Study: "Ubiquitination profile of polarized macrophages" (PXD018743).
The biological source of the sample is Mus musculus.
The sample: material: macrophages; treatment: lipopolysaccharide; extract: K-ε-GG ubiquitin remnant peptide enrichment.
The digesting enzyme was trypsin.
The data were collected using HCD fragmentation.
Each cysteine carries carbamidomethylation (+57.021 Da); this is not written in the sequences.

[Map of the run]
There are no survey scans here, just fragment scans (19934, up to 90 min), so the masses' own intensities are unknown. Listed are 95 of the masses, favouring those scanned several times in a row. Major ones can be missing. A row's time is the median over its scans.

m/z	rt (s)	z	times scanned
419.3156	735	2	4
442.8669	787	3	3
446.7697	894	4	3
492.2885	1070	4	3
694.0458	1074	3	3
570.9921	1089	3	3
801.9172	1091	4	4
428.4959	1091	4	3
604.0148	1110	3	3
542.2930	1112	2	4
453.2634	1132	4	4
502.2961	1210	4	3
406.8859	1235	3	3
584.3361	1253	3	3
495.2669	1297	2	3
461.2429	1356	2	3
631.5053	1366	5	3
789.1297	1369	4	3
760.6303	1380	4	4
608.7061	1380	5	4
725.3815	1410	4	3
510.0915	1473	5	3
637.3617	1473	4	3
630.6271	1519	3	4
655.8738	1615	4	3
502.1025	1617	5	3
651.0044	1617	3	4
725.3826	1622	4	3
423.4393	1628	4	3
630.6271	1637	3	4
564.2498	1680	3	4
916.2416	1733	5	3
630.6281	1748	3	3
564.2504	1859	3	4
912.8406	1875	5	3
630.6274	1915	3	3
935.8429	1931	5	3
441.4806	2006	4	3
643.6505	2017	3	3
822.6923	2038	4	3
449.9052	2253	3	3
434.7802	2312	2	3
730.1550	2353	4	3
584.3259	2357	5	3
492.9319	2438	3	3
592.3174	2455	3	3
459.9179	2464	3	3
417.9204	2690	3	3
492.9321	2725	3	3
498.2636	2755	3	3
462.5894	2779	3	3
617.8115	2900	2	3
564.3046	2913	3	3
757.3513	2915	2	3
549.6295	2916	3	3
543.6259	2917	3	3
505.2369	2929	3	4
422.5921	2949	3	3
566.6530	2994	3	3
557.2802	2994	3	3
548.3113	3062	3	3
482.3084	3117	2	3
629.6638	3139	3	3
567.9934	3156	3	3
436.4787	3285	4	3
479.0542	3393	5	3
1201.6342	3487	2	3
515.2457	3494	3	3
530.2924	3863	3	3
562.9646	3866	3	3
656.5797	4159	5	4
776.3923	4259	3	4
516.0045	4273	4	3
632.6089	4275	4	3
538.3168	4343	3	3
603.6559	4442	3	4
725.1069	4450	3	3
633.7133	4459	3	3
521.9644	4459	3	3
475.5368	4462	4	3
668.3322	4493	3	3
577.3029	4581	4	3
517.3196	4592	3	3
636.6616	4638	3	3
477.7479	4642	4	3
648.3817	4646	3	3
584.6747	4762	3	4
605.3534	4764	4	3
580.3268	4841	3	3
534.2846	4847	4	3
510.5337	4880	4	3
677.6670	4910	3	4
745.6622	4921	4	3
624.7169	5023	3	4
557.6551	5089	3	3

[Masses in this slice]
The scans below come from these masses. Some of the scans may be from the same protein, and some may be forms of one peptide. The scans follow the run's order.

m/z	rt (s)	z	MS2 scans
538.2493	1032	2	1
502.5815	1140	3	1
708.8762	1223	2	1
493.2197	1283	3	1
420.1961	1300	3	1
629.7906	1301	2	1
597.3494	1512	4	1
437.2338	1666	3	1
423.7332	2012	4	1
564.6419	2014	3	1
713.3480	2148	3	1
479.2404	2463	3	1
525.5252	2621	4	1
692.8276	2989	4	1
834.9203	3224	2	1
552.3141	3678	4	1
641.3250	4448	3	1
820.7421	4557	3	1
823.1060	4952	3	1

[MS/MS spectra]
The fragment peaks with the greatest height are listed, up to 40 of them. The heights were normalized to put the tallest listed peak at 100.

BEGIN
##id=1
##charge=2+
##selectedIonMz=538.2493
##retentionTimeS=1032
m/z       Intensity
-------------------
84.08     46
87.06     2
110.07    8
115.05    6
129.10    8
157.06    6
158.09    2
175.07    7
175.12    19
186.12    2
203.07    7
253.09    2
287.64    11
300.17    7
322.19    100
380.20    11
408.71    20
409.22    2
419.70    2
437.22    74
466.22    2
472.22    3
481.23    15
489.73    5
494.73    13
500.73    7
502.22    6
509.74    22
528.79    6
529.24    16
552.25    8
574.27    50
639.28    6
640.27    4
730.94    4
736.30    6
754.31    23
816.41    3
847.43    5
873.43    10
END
Best hit: SDGK[GG]HDFR [near certain]
Peak labels: {"imm(H)": 110.07, "y1-NH3": 158.09, "a2": 175.07, "y1": 175.12, "b2": 203.07, "internal-HD": 253.09, "y4^2+": 287.64, "internal-GK[GG]": 300.17, "y2": 322.19, "internal-K[GG]H": 380.20, "y5^2+": 408.71, "y3": 437.22, "y7^2+": 494.73, "b4": 502.22, "precursor-H2O^2+": 529.24, "internal-DGK[GG]H": 552.25, "y4": 574.27, "b5": 639.28, "b6-H2O": 736.30, "b6": 754.31, "y5": 816.41, "y6": 873.43}

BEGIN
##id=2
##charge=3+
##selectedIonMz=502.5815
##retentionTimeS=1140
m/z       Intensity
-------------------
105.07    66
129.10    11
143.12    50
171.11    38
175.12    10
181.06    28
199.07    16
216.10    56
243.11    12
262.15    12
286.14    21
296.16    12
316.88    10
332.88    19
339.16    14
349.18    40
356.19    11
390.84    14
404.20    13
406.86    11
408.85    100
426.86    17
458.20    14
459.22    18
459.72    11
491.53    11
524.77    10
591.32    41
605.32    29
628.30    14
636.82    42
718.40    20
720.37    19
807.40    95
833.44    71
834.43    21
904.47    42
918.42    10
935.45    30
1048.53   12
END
Best hit: SQQNLQSEK[GG]SSR [near certain]
Peak labels: {"y1": 175.12, "b2-NH3": 199.07, "b2": 216.10, "internal-QN": 243.11, "y2": 262.15, "y4^2+": 296.16, "y3": 349.18, "internal-QNL": 356.19, "y6^2+": 404.20, "b4": 458.20, "y7-H2O^2+": 459.22, "y7-NH3^2+": 459.72, "y8^2+": 524.77, "y4": 591.32, "y10-H2O^2+": 636.82, "y5": 720.37, "y6": 807.40, "y7-NH3": 918.42, "y7": 935.45, "y8": 1048.53}

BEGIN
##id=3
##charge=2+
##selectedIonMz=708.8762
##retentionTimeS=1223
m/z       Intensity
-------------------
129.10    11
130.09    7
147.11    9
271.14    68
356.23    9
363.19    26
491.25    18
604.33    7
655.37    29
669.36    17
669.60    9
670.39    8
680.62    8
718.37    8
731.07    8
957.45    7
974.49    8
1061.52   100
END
Best hit: LK[GG]SQQNLQSEK [near certain]
Peak labels: {"y1-H2O": 129.10, "y1-NH3": 130.09, "y1": 147.11, "b2": 356.23, "y3": 363.19, "y4": 491.25, "y5": 604.33, "y6": 718.37, "y8-NH3": 957.45, "y8": 974.49, "y9": 1061.52}

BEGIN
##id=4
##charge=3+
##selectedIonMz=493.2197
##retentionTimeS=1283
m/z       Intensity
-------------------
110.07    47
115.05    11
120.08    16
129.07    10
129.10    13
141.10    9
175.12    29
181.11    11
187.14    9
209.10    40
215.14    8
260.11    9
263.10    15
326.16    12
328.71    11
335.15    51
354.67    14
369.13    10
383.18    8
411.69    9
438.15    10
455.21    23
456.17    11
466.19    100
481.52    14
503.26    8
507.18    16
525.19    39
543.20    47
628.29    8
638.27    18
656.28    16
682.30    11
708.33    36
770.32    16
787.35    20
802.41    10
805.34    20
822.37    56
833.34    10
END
Best hit: HACSSINK[GG]MCR [near certain]
Peak labels: {"imm(H)": 110.07, "y1": 175.12, "a2": 181.11, "b2": 209.10, "b5-H2O^2+": 263.10, "y2": 335.15, "y4^2+": 354.67, "b3": 369.13, "y5^2+": 411.69, "b4-H2O": 438.15, "b4": 456.17, "y3": 466.19, "b5-H2O": 525.19, "b5": 543.20, "a6": 628.29, "b6-H2O": 638.27, "b6": 656.28, "y4": 708.33, "b7": 770.32, "y5-NH3": 805.34, "y5": 822.37}

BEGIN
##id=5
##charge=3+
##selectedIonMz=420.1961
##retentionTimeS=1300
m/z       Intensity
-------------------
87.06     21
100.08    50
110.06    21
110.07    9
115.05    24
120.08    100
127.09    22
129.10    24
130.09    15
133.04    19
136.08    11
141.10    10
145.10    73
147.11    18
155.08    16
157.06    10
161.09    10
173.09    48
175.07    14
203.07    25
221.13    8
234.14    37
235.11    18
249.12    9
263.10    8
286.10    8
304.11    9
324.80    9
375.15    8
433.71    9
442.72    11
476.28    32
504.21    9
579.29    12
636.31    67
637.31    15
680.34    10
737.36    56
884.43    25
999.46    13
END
Best hit: ATSDFTCK[GG]SK [near certain]
Peak labels: {"imm(F)": 120.08, "y1-H2O": 129.10, "y1-NH3": 130.09, "imm(C(cam))": 133.04, "a2": 145.10, "y1": 147.11, "b2-H2O": 155.08, "b2": 173.09, "internal-SD-CO": 175.07, "internal-SD": 203.07, "internal-FT-CO": 221.13, "y2": 234.14, "internal-DF-CO": 235.11, "internal-FT": 249.12, "internal-DF": 263.10, "internal-TSD-H2O": 286.10, "internal-TSD": 304.11, "b4": 375.15, "y6-H2O^2+": 433.71, "y6^2+": 442.72, "y3": 476.28, "b5-H2O": 504.21, "y4": 636.31, "y5": 737.36, "y6": 884.43, "y7": 999.46}

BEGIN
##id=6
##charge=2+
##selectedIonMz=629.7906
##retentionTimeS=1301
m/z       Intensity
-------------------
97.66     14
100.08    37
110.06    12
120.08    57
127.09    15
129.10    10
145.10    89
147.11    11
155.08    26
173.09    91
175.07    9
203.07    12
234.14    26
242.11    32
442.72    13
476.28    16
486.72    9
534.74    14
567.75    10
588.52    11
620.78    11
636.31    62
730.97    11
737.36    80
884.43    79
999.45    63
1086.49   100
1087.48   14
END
Same neutral mass as scan 5, in a different charge state and at about the same time. Recurring here: that scan's y1, y2, y3, y4, y5, y6, y6^2+ and y7.
Best hit: ATSDFTCK[GG]SK [near certain]
Peak labels: {"imm(F)": 120.08, "y1-H2O": 129.10, "a2": 145.10, "y1": 147.11, "b2-H2O": 155.08, "b2": 173.09, "internal-SD-CO": 175.07, "internal-SD": 203.07, "y2": 234.14, "b3-H2O": 242.11, "y6^2+": 442.72, "y3": 476.28, "y8-H2O^2+": 534.74, "y4": 636.31, "y5": 737.36, "y6": 884.43, "y7": 999.45, "y8": 1086.49}

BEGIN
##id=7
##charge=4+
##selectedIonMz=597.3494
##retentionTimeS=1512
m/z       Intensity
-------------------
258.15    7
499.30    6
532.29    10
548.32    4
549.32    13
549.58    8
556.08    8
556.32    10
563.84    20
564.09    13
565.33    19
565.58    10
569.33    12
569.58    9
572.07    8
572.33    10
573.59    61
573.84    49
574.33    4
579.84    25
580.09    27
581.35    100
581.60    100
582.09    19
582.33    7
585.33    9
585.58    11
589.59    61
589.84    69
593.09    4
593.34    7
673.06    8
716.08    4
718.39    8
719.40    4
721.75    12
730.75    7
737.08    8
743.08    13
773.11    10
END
Best hit: no confident match

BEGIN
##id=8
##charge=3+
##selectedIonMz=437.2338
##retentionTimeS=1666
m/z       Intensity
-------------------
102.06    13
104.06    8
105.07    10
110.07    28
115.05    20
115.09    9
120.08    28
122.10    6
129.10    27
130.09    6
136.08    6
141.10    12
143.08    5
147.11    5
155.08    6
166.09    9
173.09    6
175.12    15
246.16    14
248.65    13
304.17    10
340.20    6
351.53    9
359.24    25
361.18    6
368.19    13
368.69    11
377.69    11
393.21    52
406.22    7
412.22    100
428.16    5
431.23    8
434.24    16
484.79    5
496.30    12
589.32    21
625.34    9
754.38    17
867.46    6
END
Best hit: EAK[GG]IEEHLAR [near certain]
Peak labels: {"a1": 102.06, "imm(H)": 110.07, "a2": 173.09, "y1": 175.12, "y2": 246.16, "y4^2+": 248.65, "y5-H2O^2+": 304.17, "y3": 359.24, "y6-H2O^2+": 368.69, "y6^2+": 377.69, "precursor-H2O^3+": 431.23, "y7^2+": 434.24, "y4": 496.30, "y5": 625.34, "y6": 754.38, "y7": 867.46}

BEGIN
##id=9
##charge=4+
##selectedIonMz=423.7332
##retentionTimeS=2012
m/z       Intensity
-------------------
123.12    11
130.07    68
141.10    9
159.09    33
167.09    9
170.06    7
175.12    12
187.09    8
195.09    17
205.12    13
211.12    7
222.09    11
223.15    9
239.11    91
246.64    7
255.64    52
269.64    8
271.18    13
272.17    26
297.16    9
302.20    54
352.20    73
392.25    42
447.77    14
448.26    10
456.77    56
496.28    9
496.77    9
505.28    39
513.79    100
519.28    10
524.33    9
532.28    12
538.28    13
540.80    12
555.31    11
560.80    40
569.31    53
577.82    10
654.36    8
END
Best hit: THIWQNEK[GG]LRPR [near certain]
Peak labels: {"imm(W)": 159.09, "y1": 175.12, "a2": 211.12, "b2": 239.11, "b4^2+": 269.64, "y4^2+": 271.18, "y2": 272.17, "b3": 352.20, "y5^2+": 392.25, "y6-H2O^2+": 447.77, "y6-NH3^2+": 448.26, "y6^2+": 456.77, "y7-NH3^2+": 505.28, "y7^2+": 513.79, "y4-NH3": 524.33, "b4": 538.28, "y8-NH3^2+": 569.31, "y8^2+": 577.82}

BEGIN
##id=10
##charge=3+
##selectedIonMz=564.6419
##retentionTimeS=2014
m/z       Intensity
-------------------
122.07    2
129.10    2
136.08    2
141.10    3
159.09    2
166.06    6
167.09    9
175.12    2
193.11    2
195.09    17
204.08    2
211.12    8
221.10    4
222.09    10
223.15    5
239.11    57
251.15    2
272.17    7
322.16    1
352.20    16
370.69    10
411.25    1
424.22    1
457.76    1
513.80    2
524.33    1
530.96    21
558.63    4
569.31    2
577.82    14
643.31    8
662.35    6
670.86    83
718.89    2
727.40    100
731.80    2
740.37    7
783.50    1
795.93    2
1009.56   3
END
The same neutral mass as scan 9, in a different charge state and at about the same time. The peaks in common include that scan's b2, b3, y1, y2, y7^2+ and y8^2+.
Best hit: THIWQNEK[GG]LRPR [near certain]
Peak labels: {"imm(W)": 159.09, "y1": 175.12, "a2": 211.12, "b2-H2O": 221.10, "internal-HI-CO": 223.15, "b2": 239.11, "internal-HI": 251.15, "y2": 272.17, "b3": 352.20, "y3-NH3": 411.25, "y7^2+": 513.80, "y4-NH3": 524.33, "y11^3+": 530.96, "precursor-H2O^3+": 558.63, "y8-NH3^2+": 569.31, "y8^2+": 577.82, "y9-NH3^2+": 662.35, "y9^2+": 670.86, "y10-NH3^2+": 718.89, "y10^2+": 727.40, "y5": 783.50, "y11^2+": 795.93, "y7-NH3": 1009.56}

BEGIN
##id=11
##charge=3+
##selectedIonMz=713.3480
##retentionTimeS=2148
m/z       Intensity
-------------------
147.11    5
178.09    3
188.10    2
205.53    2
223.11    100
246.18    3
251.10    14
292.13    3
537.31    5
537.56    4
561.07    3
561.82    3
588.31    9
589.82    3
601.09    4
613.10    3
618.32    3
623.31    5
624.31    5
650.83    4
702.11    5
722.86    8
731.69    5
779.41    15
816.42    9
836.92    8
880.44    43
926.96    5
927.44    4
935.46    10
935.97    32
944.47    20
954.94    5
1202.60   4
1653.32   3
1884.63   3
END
Best hit: SYQSDLK[GG]EEKDINNNVK [very likely]
Peak labels: {"y1": 147.11, "a2": 223.11, "y2": 246.18, "b2": 251.10, "internal-YQ": 292.13, "y5": 588.31, "y11^2+": 722.86, "y12^2+": 779.41, "y7": 816.42, "y13^2+": 836.92, "y14^2+": 880.44, "y15-H2O^2+": 935.46, "y15-NH3^2+": 935.97, "y15^2+": 944.47, "y10": 1202.60}

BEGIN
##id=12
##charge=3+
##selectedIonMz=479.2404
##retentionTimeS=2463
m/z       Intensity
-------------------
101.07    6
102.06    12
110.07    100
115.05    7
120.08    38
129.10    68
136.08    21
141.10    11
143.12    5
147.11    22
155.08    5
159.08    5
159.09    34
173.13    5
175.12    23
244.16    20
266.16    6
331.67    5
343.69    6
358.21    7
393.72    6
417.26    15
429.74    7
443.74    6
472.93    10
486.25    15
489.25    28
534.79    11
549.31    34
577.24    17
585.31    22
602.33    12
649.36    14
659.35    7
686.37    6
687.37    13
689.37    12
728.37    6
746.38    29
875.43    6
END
Best hit: SK[GG]SCLGSIMNPK [near certain]
Peak labels: {"y1-H2O": 129.10, "y1": 147.11, "y2": 244.16, "y3": 358.21, "y4": 489.25, "b4": 577.24, "y5-NH3": 585.31, "y5": 602.33, "y6": 689.37, "y7-H2O": 728.37, "y7": 746.38}

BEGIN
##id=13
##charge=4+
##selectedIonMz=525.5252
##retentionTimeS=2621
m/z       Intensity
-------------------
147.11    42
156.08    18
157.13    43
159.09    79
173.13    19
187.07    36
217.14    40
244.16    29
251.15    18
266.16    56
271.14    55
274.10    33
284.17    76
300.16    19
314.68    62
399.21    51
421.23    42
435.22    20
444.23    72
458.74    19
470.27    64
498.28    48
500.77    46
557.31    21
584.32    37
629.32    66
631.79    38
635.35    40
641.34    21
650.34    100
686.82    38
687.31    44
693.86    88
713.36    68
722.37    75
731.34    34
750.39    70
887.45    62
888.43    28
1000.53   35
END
Best hit: IK[GG]NWGSGEILHDTLHHK [near certain]
Peak labels: {"y1": 147.11, "imm(W)": 159.09, "internal-GE": 187.07, "internal-LH": 251.15, "y2-H2O": 266.16, "internal-SGE": 274.10, "y2": 284.17, "internal-GEI": 300.16, "y3": 421.23, "y7-H2O^2+": 435.22, "y7^2+": 444.23, "b3": 470.27, "y8^2+": 500.77, "y9^2+": 557.31, "y5": 635.35, "y11-H2O^2+": 641.34, "y11^2+": 650.34, "y12^2+": 693.86, "b5": 713.36, "y13^2+": 722.37, "y6": 750.39, "y7": 887.45, "y8": 1000.53}

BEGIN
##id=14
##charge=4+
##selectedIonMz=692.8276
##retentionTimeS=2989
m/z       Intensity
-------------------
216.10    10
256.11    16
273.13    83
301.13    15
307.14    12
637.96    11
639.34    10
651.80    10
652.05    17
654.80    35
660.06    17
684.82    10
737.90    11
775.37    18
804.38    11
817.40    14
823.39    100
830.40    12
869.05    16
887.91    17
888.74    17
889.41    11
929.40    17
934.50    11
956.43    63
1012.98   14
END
Best hit: NWGSGEILHDTLHHK[GG]ATSDFTCK [very likely]
Peak labels: {"a2": 273.13, "b2": 301.13, "y2": 307.14, "y15^3+": 637.96, "y10^2+": 654.80, "y19^3+": 775.37, "y20^3+": 804.38, "y21^3+": 823.39, "y13^2+": 830.40, "y14^2+": 887.91, "y8": 929.40, "y15^2+": 956.43, "y16^2+": 1012.98}

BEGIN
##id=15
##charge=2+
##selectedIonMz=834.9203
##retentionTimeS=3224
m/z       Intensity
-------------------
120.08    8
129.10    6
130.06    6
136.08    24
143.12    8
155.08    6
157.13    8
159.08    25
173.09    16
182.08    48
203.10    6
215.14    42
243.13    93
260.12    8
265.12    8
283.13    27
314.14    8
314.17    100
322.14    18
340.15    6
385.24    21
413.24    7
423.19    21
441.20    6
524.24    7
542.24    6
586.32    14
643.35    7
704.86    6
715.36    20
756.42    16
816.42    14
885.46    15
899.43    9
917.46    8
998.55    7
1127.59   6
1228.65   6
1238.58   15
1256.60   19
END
Best hit: LEAVTK[GG]EIETTGTY [near certain]
Peak labels: {"imm(Y)": 136.08, "internal-TG": 159.08, "y1": 182.08, "internal-TT": 203.10, "a2": 215.14, "b2": 243.13, "internal-TTG": 260.12, "y2-H2O": 265.12, "y2": 283.13, "b3": 314.17, "y3-H2O": 322.14, "y3": 340.15, "a4": 385.24, "b4": 413.24, "y4-H2O": 423.19, "y4": 441.20, "y5-H2O": 524.24, "y5": 542.24, "internal-TK[GG]EI": 586.32, "y12-H2O^2+": 704.86, "b6": 756.42, "b7": 885.46, "b8": 998.55, "b9": 1127.59, "b10": 1228.65, "y10-H2O": 1238.58, "y10": 1256.60}

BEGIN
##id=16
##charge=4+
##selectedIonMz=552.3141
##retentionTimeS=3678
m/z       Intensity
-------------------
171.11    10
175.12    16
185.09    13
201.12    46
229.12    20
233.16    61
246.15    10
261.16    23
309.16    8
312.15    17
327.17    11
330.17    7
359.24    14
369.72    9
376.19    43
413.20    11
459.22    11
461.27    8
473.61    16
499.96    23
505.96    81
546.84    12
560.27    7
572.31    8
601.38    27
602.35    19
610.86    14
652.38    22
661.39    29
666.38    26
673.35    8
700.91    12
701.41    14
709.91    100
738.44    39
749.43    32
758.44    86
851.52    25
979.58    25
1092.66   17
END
Best hit: FLDITTPPTQLQLHK[GG]LAR [near certain]
Peak labels: {"y1": 175.12, "internal-LD-CO": 201.12, "internal-LD": 229.12, "a2": 233.16, "y2": 246.15, "b2": 261.16, "internal-PTQ-H2O": 309.16, "internal-DIT-H2O": 312.15, "internal-PTQ": 327.17, "internal-DIT": 330.17, "y3": 359.24, "y5^2+": 369.72, "b3": 376.19, "y11^3+": 473.61, "y12^3+": 505.96, "y8^2+": 546.84, "b5-H2O": 572.31, "y4": 601.38, "y9-NH3^2+": 602.35, "y9^2+": 610.86, "y10-H2O^2+": 652.38, "y10^2+": 661.39, "b6-H2O": 673.35, "y11-H2O^2+": 700.91, "y11-H2O^2+ iso1": 701.41, "y11^2+": 709.91, "y5": 738.44, "y12-H2O^2+": 749.43, "y12^2+": 758.44, "y6": 851.52, "y7": 979.58, "y8": 1092.66}

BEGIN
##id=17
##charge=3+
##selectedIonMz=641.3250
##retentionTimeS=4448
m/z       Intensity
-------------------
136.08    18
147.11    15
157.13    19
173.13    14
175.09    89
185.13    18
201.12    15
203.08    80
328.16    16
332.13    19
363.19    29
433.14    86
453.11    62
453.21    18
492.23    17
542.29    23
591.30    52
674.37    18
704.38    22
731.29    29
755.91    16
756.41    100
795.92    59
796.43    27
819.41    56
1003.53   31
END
Best hit: MAEPFTK[GG]ALDIVESEK [near certain]
Peak labels: {"y1": 147.11, "internal-AL-CO": 157.13, "a2": 175.09, "internal-AL": 185.13, "b2": 203.08, "b3": 332.13, "y3": 363.19, "y4": 492.23, "internal-K[GG]ALD": 542.29, "y5": 591.30, "y6": 704.38, "y13^2+": 795.92, "y7": 819.41, "y9": 1003.53}

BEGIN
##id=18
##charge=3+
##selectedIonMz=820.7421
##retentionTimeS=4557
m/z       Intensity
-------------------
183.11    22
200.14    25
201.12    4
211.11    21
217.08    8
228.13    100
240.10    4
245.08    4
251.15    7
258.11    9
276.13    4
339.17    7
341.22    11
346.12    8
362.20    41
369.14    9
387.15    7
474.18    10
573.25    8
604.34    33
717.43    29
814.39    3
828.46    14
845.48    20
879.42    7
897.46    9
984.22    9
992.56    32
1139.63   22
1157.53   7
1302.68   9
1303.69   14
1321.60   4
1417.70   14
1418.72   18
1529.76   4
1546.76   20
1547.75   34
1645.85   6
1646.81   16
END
Best hit: LNLSEEQVEDYFFQLK[GG]SQK isolated at M+1 [near certain]
Peak labels: {"internal-LS-H2O": 183.11, "a2": 200.14, "internal-LS": 201.12, "b2-NH3": 211.11, "internal-SE": 217.08, "b2": 228.13, "internal-EQ-H2O": 240.10, "internal-ED": 245.08, "internal-EQ": 258.11, "internal-FQ": 276.13, "b3": 341.22, "internal-SEE": 346.12, "y3": 362.20, "internal-EEQ-H2O": 369.14, "internal-EEQ": 387.15, "internal-SEEQ": 474.18, "y4": 604.34, "y5": 717.43, "b7": 814.39, "y6-NH3": 828.46, "y6": 845.48, "y7": 992.56, "y8": 1139.63, "b10": 1157.53, "y9": 1302.68, "y9 iso1": 1303.69, "y10": 1417.70, "y11": 1546.76, "y11 iso1": 1547.75}

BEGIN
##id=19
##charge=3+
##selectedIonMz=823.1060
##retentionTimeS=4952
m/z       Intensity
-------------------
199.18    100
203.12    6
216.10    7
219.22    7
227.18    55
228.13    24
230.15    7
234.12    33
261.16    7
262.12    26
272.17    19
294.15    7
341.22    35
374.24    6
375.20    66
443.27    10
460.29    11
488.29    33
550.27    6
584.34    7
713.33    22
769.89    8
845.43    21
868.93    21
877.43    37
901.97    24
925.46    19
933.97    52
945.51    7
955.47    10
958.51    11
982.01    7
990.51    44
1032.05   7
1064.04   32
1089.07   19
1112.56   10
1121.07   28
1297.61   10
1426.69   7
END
Best hit: ILNFLLNTLQENVNKYQQM[Oxidation]K [near certain]
Peak labels: {"a2": 199.18, "internal-NT": 216.10, "b2": 227.18, "internal-LN": 228.13, "y2-CH4SO": 230.15, "internal-NF-CO": 234.12, "internal-FL": 261.16, "internal-NF": 262.12, "y2": 294.15, "b3": 341.22, "internal-FLL": 374.24, "internal-LNF": 375.20, "a4": 460.29, "b4": 488.29, "y4": 550.27, "b5-NH3": 584.34, "y5": 713.33, "y12^2+": 769.89, "y14-CH4SO^2+": 845.43, "y14-NH3^2+": 868.93, "y14^2+": 877.43, "y15-CH4SO^2+": 901.97, "y15-NH3^2+": 925.46, "y15^2+": 933.97, "y7": 955.47, "y16-NH3^2+": 982.01, "y16^2+": 990.51, "y17-CH4SO^2+": 1032.05, "y17^2+": 1064.04, "y18-CH4SO^2+": 1089.07, "y18-NH3^2+": 1112.56, "y18^2+": 1121.07, "y10": 1297.61}

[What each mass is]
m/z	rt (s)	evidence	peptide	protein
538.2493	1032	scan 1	SDGK[GG]HDFR	Nos2
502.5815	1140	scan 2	SQQNLQSEK[GG]SSR	Nos2
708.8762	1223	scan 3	LK[GG]SQQNLQSEK	Nos2
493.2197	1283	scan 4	HACSSINK[GG]MCR	Xpo5
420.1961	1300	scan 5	ATSDFTCK[GG]SK	Nos2
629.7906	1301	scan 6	ATSDFTCK[GG]SK	Nos2
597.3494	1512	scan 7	unassigned	-
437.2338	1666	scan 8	EAK[GG]IEEHLAR	Nos2
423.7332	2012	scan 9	THIWQNEK[GG]LRPR	Nos2
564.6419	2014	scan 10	THIWQNEK[GG]LRPR	Nos2
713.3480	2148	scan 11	SYQSDLK[GG]EEKDINNNVK	Nos2
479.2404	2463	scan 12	SK[GG]SCLGSIMNPK	Nos2
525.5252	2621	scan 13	IK[GG]NWGSGEILHDTLHHK	Nos2
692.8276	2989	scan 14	NWGSGEILHDTLHHK[GG]ATSDFTCK	Nos2
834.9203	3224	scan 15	LEAVTK[GG]EIETTGTY	Nos2
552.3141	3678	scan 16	FLDITTPPTQLQLHK[GG]LAR	Nos2
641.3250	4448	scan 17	MAEPFTK[GG]ALDIVESEK	Xpo5
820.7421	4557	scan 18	LNLSEEQVEDYFFQLK[GG]SQK isolated at M+1	Nos2
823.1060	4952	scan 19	ILNFLLNTLQENVNKYQQM[Oxidation]K	Xpo5

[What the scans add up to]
- Scans 1, 2, 3, 5, 6, 8, 9, 10, 11, 12, 13, 14, 15, 16 and 18: 13 peptides of Nitric oxide synthase, inducible (Nos2, P29477). These scans cover residues 13-29, 81-117, 150-173, 245-252, 492-503, 731-744, 825-842 and 1097-1115 of its 1144 residues.
- Scans 4, 17 and 19: 3 peptides of Exportin-5 (Xpo5, Q924C1). These scans cover residues 189-208, 603-613 and 795-810 of its 1204 residues.